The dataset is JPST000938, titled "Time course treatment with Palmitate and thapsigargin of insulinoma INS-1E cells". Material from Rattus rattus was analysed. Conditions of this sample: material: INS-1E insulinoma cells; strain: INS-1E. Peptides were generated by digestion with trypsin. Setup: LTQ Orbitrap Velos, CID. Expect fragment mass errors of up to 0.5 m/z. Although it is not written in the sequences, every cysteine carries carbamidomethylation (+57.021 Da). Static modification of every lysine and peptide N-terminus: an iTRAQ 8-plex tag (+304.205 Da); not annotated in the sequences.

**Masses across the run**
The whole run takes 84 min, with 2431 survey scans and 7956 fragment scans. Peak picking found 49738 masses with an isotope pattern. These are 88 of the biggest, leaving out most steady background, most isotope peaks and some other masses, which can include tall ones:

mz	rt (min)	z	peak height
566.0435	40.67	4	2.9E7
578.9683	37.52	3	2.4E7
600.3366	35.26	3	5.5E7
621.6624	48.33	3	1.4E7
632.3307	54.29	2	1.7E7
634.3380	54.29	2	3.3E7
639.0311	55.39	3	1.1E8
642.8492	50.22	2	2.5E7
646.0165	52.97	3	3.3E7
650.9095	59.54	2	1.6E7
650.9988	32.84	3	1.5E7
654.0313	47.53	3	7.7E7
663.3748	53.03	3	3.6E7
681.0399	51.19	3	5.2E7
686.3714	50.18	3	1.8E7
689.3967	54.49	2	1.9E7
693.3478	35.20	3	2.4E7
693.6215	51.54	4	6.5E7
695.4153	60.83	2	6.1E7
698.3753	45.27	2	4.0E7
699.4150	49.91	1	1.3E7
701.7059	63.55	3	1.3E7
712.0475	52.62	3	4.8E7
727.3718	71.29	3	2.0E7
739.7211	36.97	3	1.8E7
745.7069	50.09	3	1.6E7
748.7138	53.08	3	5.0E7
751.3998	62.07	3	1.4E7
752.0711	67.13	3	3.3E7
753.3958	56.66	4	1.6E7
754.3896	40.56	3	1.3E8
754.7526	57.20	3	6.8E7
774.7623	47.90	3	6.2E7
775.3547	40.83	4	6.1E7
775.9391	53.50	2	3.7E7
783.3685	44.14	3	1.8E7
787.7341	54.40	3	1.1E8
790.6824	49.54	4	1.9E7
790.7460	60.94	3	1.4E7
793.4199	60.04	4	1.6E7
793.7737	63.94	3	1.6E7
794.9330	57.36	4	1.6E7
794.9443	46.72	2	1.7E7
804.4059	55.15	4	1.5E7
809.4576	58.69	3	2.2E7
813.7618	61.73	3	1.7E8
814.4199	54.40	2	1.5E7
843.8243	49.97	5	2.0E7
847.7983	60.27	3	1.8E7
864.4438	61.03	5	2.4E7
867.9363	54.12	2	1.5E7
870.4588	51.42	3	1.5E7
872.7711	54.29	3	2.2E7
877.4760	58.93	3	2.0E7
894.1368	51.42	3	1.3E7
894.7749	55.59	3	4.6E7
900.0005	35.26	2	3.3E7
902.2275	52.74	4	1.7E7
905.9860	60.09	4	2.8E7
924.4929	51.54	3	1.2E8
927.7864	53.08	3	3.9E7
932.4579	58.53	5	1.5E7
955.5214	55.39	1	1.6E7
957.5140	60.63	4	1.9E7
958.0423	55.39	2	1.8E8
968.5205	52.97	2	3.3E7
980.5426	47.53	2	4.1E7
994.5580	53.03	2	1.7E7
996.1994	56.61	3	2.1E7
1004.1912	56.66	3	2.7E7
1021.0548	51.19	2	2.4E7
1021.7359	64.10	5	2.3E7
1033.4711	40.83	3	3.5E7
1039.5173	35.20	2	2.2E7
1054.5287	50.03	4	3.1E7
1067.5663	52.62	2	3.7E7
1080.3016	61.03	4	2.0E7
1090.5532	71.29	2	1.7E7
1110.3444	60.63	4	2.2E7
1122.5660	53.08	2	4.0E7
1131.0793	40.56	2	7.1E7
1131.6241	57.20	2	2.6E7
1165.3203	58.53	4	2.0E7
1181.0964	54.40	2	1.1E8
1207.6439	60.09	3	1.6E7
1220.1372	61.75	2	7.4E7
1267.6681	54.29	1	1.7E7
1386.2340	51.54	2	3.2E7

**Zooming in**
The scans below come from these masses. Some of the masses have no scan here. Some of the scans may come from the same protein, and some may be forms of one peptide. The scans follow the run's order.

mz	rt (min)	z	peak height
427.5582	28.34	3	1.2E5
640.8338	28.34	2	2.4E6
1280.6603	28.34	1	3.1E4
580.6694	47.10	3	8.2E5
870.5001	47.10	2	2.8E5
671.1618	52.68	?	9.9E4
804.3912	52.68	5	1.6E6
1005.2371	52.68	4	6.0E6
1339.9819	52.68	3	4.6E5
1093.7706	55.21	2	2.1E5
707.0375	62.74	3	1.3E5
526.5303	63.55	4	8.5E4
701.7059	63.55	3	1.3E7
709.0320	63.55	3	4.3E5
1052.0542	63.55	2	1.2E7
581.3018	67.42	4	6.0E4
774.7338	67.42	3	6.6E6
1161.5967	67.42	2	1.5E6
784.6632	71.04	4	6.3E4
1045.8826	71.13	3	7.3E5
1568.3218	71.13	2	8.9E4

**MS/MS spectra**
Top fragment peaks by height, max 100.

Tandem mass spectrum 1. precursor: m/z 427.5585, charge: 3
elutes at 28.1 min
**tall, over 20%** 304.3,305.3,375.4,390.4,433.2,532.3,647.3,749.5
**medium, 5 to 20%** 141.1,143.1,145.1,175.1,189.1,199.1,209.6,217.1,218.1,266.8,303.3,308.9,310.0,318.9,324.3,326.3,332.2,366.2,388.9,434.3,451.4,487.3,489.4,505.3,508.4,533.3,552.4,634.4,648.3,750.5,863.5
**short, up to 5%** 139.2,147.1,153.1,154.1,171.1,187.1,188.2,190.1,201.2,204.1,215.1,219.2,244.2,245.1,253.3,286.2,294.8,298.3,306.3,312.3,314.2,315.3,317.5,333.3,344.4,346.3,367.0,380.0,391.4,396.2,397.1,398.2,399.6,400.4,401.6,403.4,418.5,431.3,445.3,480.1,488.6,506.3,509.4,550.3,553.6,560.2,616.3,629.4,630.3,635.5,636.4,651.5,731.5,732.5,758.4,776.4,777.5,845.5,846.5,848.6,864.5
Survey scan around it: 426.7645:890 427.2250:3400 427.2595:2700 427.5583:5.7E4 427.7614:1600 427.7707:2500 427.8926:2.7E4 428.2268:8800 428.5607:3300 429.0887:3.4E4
Explained peaks:
- y1 +R, 175.1
- y2 +E, 304.3
- y3 +E, 433.2
- y3++, 217.1
- y4 +V, 532.3
- y4++, 266.8
- y5 +D, 647.3
- y5++, 324.3
- y6 +E, 776.4
- y6++, 388.9
- y7 +S, 863.5
- b2 +IS, 505.3
- b3 +E, 634.4
- b4 +D, 749.5
- b4++, 375.4
- b6++ +VE, 489.4
- b2-H2O, 487.3
- b4-H2O, 731.5
- a1, 390.4
- y3 iso1, 434.3
- b2 iso1, 506.3
- y4 iso1, 533.3
- b3 iso1, 635.5
- y5 iso1, 648.3
- b4-H2O iso1, 732.5
- b4 iso1, 750.5
- y6 iso1, 777.5
- y7 iso1, 864.5
Putative peptide: ISEDVEER [99%]
From: Microfibrillar-associated protein 1A (Mfap1a, D4ACM9, Rattus norvegicus)

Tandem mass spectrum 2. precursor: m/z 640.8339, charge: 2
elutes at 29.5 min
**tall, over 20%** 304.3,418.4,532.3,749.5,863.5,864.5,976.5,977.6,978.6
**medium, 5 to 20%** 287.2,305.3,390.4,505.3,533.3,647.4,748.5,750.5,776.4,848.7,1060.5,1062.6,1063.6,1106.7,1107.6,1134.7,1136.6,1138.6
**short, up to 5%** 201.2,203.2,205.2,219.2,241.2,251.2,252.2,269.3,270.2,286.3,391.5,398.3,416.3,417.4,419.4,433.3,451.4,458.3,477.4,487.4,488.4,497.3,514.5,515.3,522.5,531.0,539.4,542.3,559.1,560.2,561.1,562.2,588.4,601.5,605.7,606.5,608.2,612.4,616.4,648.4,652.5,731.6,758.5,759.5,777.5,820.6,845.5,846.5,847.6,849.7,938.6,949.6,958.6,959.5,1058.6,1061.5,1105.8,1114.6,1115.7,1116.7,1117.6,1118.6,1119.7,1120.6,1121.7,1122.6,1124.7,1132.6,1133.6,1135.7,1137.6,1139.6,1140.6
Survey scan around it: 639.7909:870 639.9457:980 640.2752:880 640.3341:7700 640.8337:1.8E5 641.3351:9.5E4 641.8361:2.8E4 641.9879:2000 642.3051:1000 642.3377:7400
The same neutral mass as scan 1, in a different charge state. Shared peaks include that scan's b4, y2, y3, y4, y5, y6 and y7.
Explained peaks:
- y2 +ER, 304.3
- y3 +E, 433.3
- y4 +V, 532.3
- y5 +D, 647.4
- y6 +E, 776.4
- y7 +S, 863.5
- b1 +I, 418.4
- b4 +SED, 749.5
- b5 +V, 848.7
- b7 +EE, 1106.7
- y2-H2O, 286.3
- y2-NH3, 287.2
- y3-NH3, 416.3
- y4-H2O, 514.5
- y4-NH3, 515.3
- y6-H2O, 758.5
- y7-H2O, 845.5
- y7-NH3, 846.5
- b2-H2O, 487.4
- b3-H2O, 616.4
- b6-H2O, 959.5
- a1, 390.4
- a3, 606.5
- b1 iso1, 419.4
- b2-H2O iso1, 488.4
- y4 iso1, 533.3
- y5 iso1, 648.4
- b4 iso1, 750.5
- y6-H2O iso1, 759.5
- y6 iso1, 777.5
- y7-NH3 iso1, 847.6
- b5 iso1, 849.7
- y7 iso1, 864.5
- b7 iso1, 1107.6
Putative peptide: ISEDVEER [99%]
From: Microfibrillar-associated protein 1A (Mfap1a, D4ACM9, Rattus norvegicus)

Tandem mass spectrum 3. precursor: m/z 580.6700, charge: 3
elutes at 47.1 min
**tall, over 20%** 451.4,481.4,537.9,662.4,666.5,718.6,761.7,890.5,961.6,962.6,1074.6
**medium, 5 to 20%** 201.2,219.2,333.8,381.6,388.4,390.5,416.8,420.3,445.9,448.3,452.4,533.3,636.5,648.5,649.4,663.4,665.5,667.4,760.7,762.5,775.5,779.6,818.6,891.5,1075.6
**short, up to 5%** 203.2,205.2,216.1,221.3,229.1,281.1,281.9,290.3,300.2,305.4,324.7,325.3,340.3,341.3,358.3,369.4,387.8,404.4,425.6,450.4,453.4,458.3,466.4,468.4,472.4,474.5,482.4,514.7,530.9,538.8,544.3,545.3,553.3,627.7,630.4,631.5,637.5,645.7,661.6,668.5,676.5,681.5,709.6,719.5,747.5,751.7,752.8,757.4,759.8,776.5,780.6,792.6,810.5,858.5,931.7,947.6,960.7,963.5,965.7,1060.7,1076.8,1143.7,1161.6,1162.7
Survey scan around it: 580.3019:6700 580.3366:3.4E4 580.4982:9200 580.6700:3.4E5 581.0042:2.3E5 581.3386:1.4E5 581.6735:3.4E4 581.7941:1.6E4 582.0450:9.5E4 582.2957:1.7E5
Explained peaks:
- y1 +K, 451.4
- y3 +SQ, 666.5
- y3++, 333.8
- y4 +L, 779.6
- y6 +DA, 965.7
- b1 +D, 420.3
- b2 +I, 533.3
- b3 +E, 662.4
- b4 +I, 775.5
- b4++, 388.4
- b5 +D, 890.5
- b5++, 445.9
- b6 +A, 961.6
- b6++, 481.4
- b7 +L, 1074.6
- b7++, 537.9
- b8 +S, 1161.6
- y3-H2O, 648.5
- y3-NH3, 649.4
- y1 iso1, 452.4
- b3 iso1, 663.4
- y3 iso1, 667.4
- b4 iso1, 776.5
- y4 iso1, 780.6
- b5 iso1, 891.5
- b6 iso1, 962.6
- b7 iso1, 1075.6
- b8 iso1, 1162.7
Putative peptide: DIEIDALSQK [99%]
From: Thyroid hormone receptor interactor 11 (Trip11, A0A8I5ZKA2, Rattus norvegicus)

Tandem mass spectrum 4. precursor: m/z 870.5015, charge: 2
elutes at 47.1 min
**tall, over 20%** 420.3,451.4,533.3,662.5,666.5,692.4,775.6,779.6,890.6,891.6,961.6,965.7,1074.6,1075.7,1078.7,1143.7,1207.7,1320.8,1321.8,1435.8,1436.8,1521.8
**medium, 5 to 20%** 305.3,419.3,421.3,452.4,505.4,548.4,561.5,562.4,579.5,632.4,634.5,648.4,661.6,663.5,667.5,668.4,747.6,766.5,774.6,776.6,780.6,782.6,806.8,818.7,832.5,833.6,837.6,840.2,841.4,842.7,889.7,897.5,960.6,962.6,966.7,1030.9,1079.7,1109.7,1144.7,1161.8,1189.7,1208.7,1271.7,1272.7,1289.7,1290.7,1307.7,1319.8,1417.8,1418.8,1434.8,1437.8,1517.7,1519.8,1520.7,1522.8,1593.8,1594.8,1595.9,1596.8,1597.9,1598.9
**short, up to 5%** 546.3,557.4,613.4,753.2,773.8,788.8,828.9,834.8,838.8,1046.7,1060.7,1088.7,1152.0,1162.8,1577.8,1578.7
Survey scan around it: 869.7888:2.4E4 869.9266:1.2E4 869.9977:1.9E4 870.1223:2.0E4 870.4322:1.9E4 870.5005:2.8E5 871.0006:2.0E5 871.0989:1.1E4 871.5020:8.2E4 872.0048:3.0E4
Same neutral mass as scan 3, in a different charge state and at about the same time. Shared peaks include that scan's b5, b6, b7, b8, y1, y3, y4 and y6.
Explained peaks:
- y1 +K, 451.4
- y2 +Q, 579.5
- y3 +S, 666.5
- y4 +L, 779.6
- y6 +DA, 965.7
- y7 +I, 1078.7
- y8 +E, 1207.7
- y9 +I, 1320.8
- b1 +D, 420.3
- b2 +I, 533.3
- b3 +E, 662.5
- b4 +I, 775.6
- b5 +D, 890.6
- b6 +A, 961.6
- b7 +L, 1074.6
- b8 +S, 1161.8
- b9 +Q, 1289.7
- y2-H2O, 561.5
- y2-NH3, 562.4
- y3-H2O, 648.4
- y5-H2O, 832.5
- y5-NH3, 833.6
- y7-H2O, 1060.7
- y8-H2O, 1189.7
- b8-H2O, 1143.7
- b9-H2O, 1271.7
- a2, 505.4
- a3, 634.5
- a4, 747.6
- a7, 1046.7
- b1 iso1, 421.3
- y1 iso1, 452.4
- b3 iso1, 663.5
- y3 iso1, 667.5
- b4 iso1, 776.6
- y4 iso1, 780.6
- b5 iso1, 891.6
- b6 iso1, 962.6
- y6 iso1, 966.7
- b7 iso1, 1075.7
- y7 iso1, 1079.7
- b8-H2O iso1, 1144.7
- b8 iso1, 1162.8
- y8 iso1, 1208.7
- b9-H2O iso1, 1272.7
- b9 iso1, 1290.7
- y9 iso1, 1321.8
Putative peptide: DIEIDALSQK [99%]
From: Thyroid hormone receptor interactor 11 (Trip11, A0A8I5ZKA2, Rattus norvegicus)

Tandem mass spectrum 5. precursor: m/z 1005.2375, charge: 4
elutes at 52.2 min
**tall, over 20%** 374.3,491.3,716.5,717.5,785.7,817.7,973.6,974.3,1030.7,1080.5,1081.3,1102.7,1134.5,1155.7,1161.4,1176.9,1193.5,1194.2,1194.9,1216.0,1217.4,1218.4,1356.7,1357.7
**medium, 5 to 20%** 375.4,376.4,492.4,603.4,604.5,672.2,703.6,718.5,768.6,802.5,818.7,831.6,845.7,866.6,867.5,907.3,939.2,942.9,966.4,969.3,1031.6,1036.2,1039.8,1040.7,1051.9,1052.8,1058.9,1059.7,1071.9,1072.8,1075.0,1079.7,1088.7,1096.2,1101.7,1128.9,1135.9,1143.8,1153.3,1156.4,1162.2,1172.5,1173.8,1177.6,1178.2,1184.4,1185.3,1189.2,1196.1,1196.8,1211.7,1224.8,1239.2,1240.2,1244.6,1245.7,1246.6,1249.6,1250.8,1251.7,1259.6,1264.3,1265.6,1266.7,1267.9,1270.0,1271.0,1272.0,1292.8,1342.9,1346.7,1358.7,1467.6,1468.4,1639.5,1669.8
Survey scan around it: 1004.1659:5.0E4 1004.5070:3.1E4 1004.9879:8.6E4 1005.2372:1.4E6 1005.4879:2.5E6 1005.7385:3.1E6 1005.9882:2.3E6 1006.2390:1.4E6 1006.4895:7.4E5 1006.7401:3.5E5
Explained peaks:
- y4, 374.3
- y7 +GGD, 603.4
- y8 +L, 716.5
- y9 +D, 831.6
- y12 +GSL, 1088.7
- y14 +GN, 1259.6
- y15 +P, 1356.7
- y22++, 1036.2
- y23++ +A, 1071.9
- y25++ +NE, 1193.5
- y26++ +D, 1250.8
- y28++ +AL, 1342.9
- y32+++, 1051.9
- y35+++ +LM(ox)D, 1176.9
- b1 +A, 376.4
- b2 +D, 491.3
- b5 +LM(ox)D, 866.6
- b10++, 703.6
- b12++ +LD, 817.7
- b14++ +NE, 939.2
- b32+++, 1177.6
- b8-H2O, 1245.7
- y4 iso1, 375.4
- b2 iso1, 492.4
- y8 iso1, 717.5
- y15 iso1, 1357.7
Putative peptide: ADLM(ox)DRLQAALDNEAGGRPAM(ox)EPGNGSLDLGGDAAGR [99%]
From: Heterogeneous nuclear ribonucleoprotein U (Hnrnpu, Q6IMY8, Rattus norvegicus)

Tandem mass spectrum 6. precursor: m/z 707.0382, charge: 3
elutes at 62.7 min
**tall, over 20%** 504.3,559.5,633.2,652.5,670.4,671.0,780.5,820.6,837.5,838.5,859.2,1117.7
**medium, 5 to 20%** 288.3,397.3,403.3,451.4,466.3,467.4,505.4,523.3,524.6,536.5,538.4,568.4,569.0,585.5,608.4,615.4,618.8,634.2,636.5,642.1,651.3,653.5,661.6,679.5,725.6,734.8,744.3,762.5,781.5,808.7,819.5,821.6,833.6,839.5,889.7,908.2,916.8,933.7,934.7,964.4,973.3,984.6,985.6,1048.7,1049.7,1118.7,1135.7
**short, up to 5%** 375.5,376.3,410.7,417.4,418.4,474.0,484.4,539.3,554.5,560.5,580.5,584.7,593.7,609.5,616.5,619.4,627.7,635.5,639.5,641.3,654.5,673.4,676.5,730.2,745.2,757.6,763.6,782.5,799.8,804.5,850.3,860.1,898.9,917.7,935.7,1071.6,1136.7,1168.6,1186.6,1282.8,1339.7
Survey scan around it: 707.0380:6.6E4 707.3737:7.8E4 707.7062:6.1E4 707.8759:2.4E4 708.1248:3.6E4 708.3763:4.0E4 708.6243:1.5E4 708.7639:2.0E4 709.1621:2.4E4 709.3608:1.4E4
Explained peaks:
- y2 +LR, 288.3
- y3 +D, 403.3
- y4 +T, 504.3
- y6 +FE, 780.5
- y7 +G, 837.5
- y8 +F, 984.6
- y9 +S, 1071.6
- y9++, 536.5
- y10 +D, 1186.6
- b1 +A, 376.3
- b2 +F, 523.3
- b3 +I, 636.5
- b5 +P(ox)A, 820.6
- b6 +I, 933.7
- b6++, 467.4
- b7 +D, 1048.7
- b8 +S, 1135.7
- b8++, 568.4
- b9 +F, 1282.8
- b9++, 642.1
- b10++ +G, 670.4
- b11++ +F, 744.3
- b12++ +E, 808.7
- b13++ +T, 859.2
- b14++ +D, 916.8
- b15++ +L, 973.3
- y5-H2O, 615.4
- y7-H2O, 819.5
- y10-H2O, 1168.6
- b8-H2O, 1117.7
- b8-H2O++, 559.5
- b9-H2O++ or y5, 633.2
- y5-H2O iso1, 616.5
- y6 iso1, 781.5
- b5 iso1, 821.6
- y7 iso1, 838.5
- b6 iso1, 934.7
- y8 iso1, 985.6
- b7 iso1, 1049.7
- b8-H2O iso1, 1118.7
- b8 iso1, 1136.7
Putative peptide: AFIP(ox)AIDSFGFETDLR [65%]
From: 116 kDa U5 small nuclear ribonucleoprotein component (Eftud2, F1LM66, Rattus norvegicus), if the peptide is right

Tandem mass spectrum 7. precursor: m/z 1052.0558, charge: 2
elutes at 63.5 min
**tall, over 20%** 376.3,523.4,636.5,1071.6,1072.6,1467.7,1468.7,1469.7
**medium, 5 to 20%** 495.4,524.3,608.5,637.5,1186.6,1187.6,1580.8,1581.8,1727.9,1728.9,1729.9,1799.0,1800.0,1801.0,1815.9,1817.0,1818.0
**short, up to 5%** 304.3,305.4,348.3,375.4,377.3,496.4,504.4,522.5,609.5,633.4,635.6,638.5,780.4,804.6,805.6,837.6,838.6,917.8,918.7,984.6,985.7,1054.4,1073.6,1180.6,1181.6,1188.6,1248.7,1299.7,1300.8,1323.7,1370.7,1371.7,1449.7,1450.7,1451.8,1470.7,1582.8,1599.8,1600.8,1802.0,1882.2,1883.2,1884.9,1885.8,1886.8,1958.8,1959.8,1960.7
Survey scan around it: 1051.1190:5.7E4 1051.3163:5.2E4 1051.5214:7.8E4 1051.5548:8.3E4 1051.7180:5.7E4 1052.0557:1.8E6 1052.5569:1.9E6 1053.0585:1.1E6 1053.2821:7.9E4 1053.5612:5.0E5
Explained peaks:
- y4, 504.4
- y5 +E, 633.4
- y6 +F, 780.4
- y7 +G, 837.6
- y8 +F, 984.6
- y9 +S, 1071.6
- y10 +D, 1186.6
- y11 +I, 1299.7
- y12 +A, 1370.7
- y13 +P, 1467.7
- y14 +I, 1580.8
- y15 +F, 1727.9
- b1 +A, 376.3
- b2 +F, 523.4
- b3 +I, 636.5
- b5 +PA, 804.6
- b6 +I, 917.8
- b10, 1323.7
- b12 +FE, 1599.8
- b14 +TD, 1815.9
- y13-H2O, 1449.7
- y13-NH3, 1450.7
- b9-H2O, 1248.7
- a2, 495.4
- a3, 608.5
- b1 iso1, 377.3
- b2 iso1, 524.3
- b3 iso1, 637.5
- y7 iso1, 838.6
- b6 iso1, 918.7
- y8 iso1, 985.7
- y9 iso1, 1072.6
- y10 iso1, 1187.6
- y11 iso1, 1300.8
- y12 iso1, 1371.7
- y13-NH3 iso1, 1451.8
- y13 iso1, 1468.7
- y14 iso1, 1581.8
- b12 iso1, 1600.8
- y15 iso1, 1728.9
- b14 iso1, 1817.0
Putative peptide: AFIPAIDSFGFETDLR [99%]
From: 116 kDa U5 small nuclear ribonucleoprotein component (Eftud2, F1LM66, Rattus norvegicus)

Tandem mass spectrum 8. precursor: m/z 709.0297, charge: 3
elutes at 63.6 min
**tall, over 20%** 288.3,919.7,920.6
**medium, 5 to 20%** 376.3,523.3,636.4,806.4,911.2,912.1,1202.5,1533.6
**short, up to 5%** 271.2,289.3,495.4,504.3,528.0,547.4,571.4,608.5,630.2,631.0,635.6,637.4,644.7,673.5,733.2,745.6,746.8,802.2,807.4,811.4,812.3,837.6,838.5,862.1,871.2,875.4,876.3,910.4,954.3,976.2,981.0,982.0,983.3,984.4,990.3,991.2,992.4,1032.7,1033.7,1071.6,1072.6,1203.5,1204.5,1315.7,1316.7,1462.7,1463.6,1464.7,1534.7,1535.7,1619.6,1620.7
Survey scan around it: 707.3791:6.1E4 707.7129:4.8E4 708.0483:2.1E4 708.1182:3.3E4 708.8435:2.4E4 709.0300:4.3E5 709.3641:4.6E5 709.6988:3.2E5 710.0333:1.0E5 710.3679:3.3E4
Against scan 7, this peptide measures about 21.97 Da heavier. Shared peaks include scan 7's b1, b2, b3, y4, y7 and y9.
Explained peaks:
- y2 +LR, 288.3
- y4 +TD, 504.3
- y7 +GFE, 837.6
- y9 +SF, 1071.6
- y13++, 745.6
- y15++ +FI, 875.4
- b1 +A, 376.3
- b2 +F, 523.3
- b3 +I, 636.4
- b10++, 673.5
- b12++ +FE, 811.4
- b14++ +TD, 919.7
- y2-NH3, 271.2
- b3 iso1, 637.4
- y7 iso1, 838.5
- y9 iso1, 1072.6
Putative peptide: AFIPAIDSFGFETDLR and a sodium ion in place of a proton (+21.982 Da), position not fixed by the fragments [90%]
From: 116 kDa U5 small nuclear ribonucleoprotein component (Eftud2, F1LM66, Rattus norvegicus)

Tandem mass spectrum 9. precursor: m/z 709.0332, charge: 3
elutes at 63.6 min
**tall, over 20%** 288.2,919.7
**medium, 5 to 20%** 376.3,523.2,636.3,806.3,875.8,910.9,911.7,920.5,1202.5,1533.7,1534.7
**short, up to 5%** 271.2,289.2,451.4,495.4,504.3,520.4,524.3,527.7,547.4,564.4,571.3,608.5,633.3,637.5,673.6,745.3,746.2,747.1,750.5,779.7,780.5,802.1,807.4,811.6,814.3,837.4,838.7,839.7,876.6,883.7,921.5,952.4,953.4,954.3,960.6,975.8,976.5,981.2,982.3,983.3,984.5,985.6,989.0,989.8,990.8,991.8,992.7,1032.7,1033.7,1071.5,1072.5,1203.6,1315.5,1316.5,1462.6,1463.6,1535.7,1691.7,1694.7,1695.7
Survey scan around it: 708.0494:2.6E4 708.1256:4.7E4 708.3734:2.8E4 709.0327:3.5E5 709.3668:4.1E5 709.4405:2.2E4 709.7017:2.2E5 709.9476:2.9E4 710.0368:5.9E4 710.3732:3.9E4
The same precursor as scan 8 and at about the same time. Shared peaks include scan 8's b2, b10++, b12++, b14++, y2, y7, y9 and y15++.
Explained peaks:
- y2 +LR, 288.2
- y7, 837.4
- y8 +F, 984.5
- y9 +S, 1071.5
- y14++, 802.1
- y15++ +F, 875.8
- b1 +A, 376.3
- b2 +F, 523.2
- b10++, 673.6
- b12++ +FE, 811.6
- b14++ +TD, 919.7
- a3, 608.5
- b14-H2O++ or b14-NH3++, 910.9
- b2 iso1, 524.3
- y8 iso1, 985.6
- y9 iso1, 1072.5
Putative peptide: AFIPAIDSFGFETDLR and a sodium ion in place of a proton (+21.982 Da), position not fixed by the fragments [90%]
From: 116 kDa U5 small nuclear ribonucleoprotein component (Eftud2, F1LM66, Rattus norvegicus)

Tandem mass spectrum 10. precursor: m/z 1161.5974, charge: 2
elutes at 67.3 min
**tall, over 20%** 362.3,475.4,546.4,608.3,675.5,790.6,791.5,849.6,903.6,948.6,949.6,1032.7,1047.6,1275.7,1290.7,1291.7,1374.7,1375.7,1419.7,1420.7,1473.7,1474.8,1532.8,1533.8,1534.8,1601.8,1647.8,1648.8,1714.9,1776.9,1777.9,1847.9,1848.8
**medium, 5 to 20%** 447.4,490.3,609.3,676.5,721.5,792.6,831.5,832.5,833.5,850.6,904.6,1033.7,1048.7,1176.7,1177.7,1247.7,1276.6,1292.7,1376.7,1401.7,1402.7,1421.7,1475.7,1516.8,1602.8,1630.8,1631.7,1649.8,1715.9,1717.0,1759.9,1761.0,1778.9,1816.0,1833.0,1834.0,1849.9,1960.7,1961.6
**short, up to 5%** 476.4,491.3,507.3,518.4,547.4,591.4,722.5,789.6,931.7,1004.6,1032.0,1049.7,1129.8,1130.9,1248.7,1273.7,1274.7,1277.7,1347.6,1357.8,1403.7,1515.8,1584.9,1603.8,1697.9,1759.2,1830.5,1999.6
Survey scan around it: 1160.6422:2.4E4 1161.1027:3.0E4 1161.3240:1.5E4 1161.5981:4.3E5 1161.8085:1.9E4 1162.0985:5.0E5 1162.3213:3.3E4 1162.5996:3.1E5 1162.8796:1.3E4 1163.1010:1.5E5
Explained peaks:
- y3 +W(diox)NR, 507.3
- y4 +T, 608.3
- y5 +I, 721.5
- y6 +Q, 849.6
- y7 +V, 948.6
- y8 +V, 1047.6
- y9 +E, 1176.7
- y10 +N, 1290.7
- y11 +E, 1419.7
- y12 +I, 1532.8
- y13 +D, 1647.8
- y14 +E, 1776.9
- y15 +A, 1847.9
- b1 +G, 362.3
- b2 +L, 475.4
- b3 +A, 546.4
- b4 +E, 675.5
- b5 +D, 790.6
- b6 +I, 903.6
- b7 +E, 1032.7
- b9 +NE, 1275.7
- b10 +V, 1374.7
- b11 +V, 1473.7
- b12 +Q, 1601.8
- b13 +I, 1714.9
- b14 +T, 1816.0
- y3-NH3, 490.3
- y4-NH3, 591.4
- y6-H2O, 831.5
- y6-NH3, 832.5
- y7-NH3, 931.7
- y10-NH3, 1273.7
- y11-H2O, 1401.7
- y11-NH3, 1402.7
- y12-NH3, 1515.8
- y13-NH3, 1630.8
- y14-NH3, 1759.9
- b10-NH3, 1357.8
- b12-NH3, 1584.9
- b13-NH3, 1697.9
- a2, 447.4
- a3, 518.4
- a7, 1004.6
- a9, 1247.7
- b2 iso1, 476.4
- y3-NH3 iso1, 491.3
- b3 iso1, 547.4
- y4 iso1, 609.3
- b4 iso1, 676.5
- y5 iso1, 722.5
- b5 iso1, 791.5
- y6-NH3 iso1, 833.5
- y6 iso1, 850.6
- b6 iso1, 904.6
- y7 iso1, 949.6
- b7 iso1, 1033.7
- y8 iso1, 1048.7
- y9 iso1, 1177.7
- y10-NH3 iso1, 1274.7
- b9 iso1, 1276.6
- y10 iso1, 1291.7
- b10 iso1, 1375.7
- y11-NH3 iso1, 1403.7
- y11 iso1, 1420.7
- b11 iso1, 1474.8
- y12 iso1, 1533.8
- b12 iso1, 1602.8
- y13-NH3 iso1, 1631.7
- y13 iso1, 1648.8
- b13 iso1, 1715.9
- y14-NH3 iso1, 1761.0
- y14 iso1, 1777.9
- y15 iso1, 1848.8
Putative peptide: GLAEDIENEVVQITW(diox)NR [85%]
From: 116 kDa U5 small nuclear ribonucleoprotein component (Eftud2, F1LM66, Rattus norvegicus)

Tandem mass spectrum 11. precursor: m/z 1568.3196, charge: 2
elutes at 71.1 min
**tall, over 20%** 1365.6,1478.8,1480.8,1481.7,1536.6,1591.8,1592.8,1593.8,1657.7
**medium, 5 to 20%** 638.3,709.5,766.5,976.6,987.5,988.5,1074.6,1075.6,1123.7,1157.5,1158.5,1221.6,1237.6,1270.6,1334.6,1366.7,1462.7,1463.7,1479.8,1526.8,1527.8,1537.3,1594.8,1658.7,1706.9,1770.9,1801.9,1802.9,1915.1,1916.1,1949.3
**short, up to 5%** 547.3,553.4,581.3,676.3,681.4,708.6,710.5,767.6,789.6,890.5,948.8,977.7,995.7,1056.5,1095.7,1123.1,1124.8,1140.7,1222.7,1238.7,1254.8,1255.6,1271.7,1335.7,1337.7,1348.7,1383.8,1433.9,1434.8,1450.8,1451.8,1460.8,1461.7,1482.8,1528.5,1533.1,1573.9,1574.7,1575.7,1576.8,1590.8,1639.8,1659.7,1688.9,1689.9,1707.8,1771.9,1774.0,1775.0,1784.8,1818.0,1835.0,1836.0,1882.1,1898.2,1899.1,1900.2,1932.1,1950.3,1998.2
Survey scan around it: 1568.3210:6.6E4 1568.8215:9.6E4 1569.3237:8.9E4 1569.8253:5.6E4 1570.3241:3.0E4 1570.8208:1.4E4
Explained peaks:
- y4, 547.3
- y5 +E, 676.3
- y7 +TL, 890.5
- y8 +P, 987.5
- y9 +S, 1074.6
- y10 +M(ox), 1221.6
- y11 +L, 1334.6
- y14 +LPL, 1657.7
- y15 +I, 1770.9
- y16 +Q, 1899.1
- b2 +EF, 581.3
- b3 +G, 638.3
- b4 +A, 709.5
- b5 +G, 766.5
- b7 +PL, 976.6
- b8 +F, 1123.7
- b9 +N, 1237.6
- b10 +Q, 1365.6
- b11 +I, 1478.8
- b12 +L, 1591.8
- b13 +P, 1688.9
- b14 +L, 1801.9
- b15 +L, 1915.1
- y9-H2O, 1056.5
- y13-H2O, 1526.8
- y14-H2O, 1639.8
- y16-NH3, 1882.1
- b10-NH3, 1348.7
- b11-H2O, 1460.8
- b11-NH3, 1461.7
- b12-H2O, 1573.9
- b12-NH3, 1574.7
- a2, 553.4
- a4, 681.4
- a8, 1095.7
- a10, 1337.7
- a11, 1450.8
- b4 iso1, 710.5
- b5 iso1, 767.6
- b7 iso1, 977.7
- y8 iso1, 988.5
- y9 iso1, 1075.6
- b8 iso1, 1124.8
- y10 iso1, 1222.7
- b9 iso1, 1238.7
- y11 iso1, 1335.7
- b10 iso1, 1366.7
- b11 iso1, 1479.8
- y13-H2O iso1, 1527.8
- b12-NH3 iso1, 1575.7
- b12 iso1, 1592.8
- y14 iso1, 1658.7
- b13 iso1, 1689.9
- y15 iso1, 1771.9
- b14 iso1, 1802.9
- y16 iso1, 1900.2
- b15 iso1, 1916.1
Putative peptide: EFGAGPLFNQILPLLM(ox)SPTLEDQER [99%]
From: Splicing factor 3B subunit 1 (Sf3b1, G3V7T6, Rattus norvegicus)

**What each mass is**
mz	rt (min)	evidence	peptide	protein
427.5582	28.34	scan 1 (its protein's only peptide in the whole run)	ISEDVEER	Mfap1a (rests on one peptide)
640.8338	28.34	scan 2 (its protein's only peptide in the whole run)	ISEDVEER	Mfap1a (rests on one peptide)
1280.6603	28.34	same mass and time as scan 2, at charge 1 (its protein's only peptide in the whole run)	ISEDVEER	Mfap1a (rests on one peptide)
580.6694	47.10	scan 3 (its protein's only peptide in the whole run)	DIEIDALSQK	Trip11 (rests on one peptide)
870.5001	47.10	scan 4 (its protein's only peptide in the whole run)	DIEIDALSQK	Trip11 (rests on one peptide)
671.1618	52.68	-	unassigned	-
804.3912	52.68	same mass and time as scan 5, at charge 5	ADLM(ox)DRLQAALDNEAGGRPAM(ox)EPGNGSLDLGGDAAGR	Hnrnpu
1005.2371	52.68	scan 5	ADLM(ox)DRLQAALDNEAGGRPAM(ox)EPGNGSLDLGGDAAGR	Hnrnpu
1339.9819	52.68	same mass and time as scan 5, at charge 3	ADLM(ox)DRLQAALDNEAGGRPAM(ox)EPGNGSLDLGGDAAGR	Hnrnpu
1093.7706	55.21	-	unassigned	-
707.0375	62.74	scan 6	AFIP(ox)AIDSFGFETDLR (uncertain)	Eftud2, if the peptide is right
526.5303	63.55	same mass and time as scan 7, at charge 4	AFIPAIDSFGFETDLR	Eftud2
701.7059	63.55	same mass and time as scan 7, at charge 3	AFIPAIDSFGFETDLR	Eftud2
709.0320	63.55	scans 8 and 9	AFIPAIDSFGFETDLR plus a sodium ion in place of a proton (+21.982 Da), site not determined	Eftud2
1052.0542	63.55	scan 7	AFIPAIDSFGFETDLR	Eftud2
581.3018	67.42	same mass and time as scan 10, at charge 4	GLAEDIENEVVQITW(diox)NR	Eftud2
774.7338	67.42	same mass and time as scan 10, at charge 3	GLAEDIENEVVQITW(diox)NR	Eftud2
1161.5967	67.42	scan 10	GLAEDIENEVVQITW(diox)NR	Eftud2
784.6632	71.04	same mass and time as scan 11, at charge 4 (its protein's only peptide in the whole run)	EFGAGPLFNQILPLLM(ox)SPTLEDQER	Sf3b1 (rests on one peptide)
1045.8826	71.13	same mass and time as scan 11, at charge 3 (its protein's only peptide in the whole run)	EFGAGPLFNQILPLLM(ox)SPTLEDQER	Sf3b1 (rests on one peptide)
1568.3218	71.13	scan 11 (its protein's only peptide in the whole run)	EFGAGPLFNQILPLLM(ox)SPTLEDQER	Sf3b1 (rests on one peptide)

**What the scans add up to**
- Scans 7, 8, 9 and 10: 2 peptides of 116 kDa U5 small nuclear ribonucleoprotein component (Eftud2, F1LM66, Rattus norvegicus). These scans cover residues 692-708 and 870-885 of its 969 residues. Scan 6 may belong here too.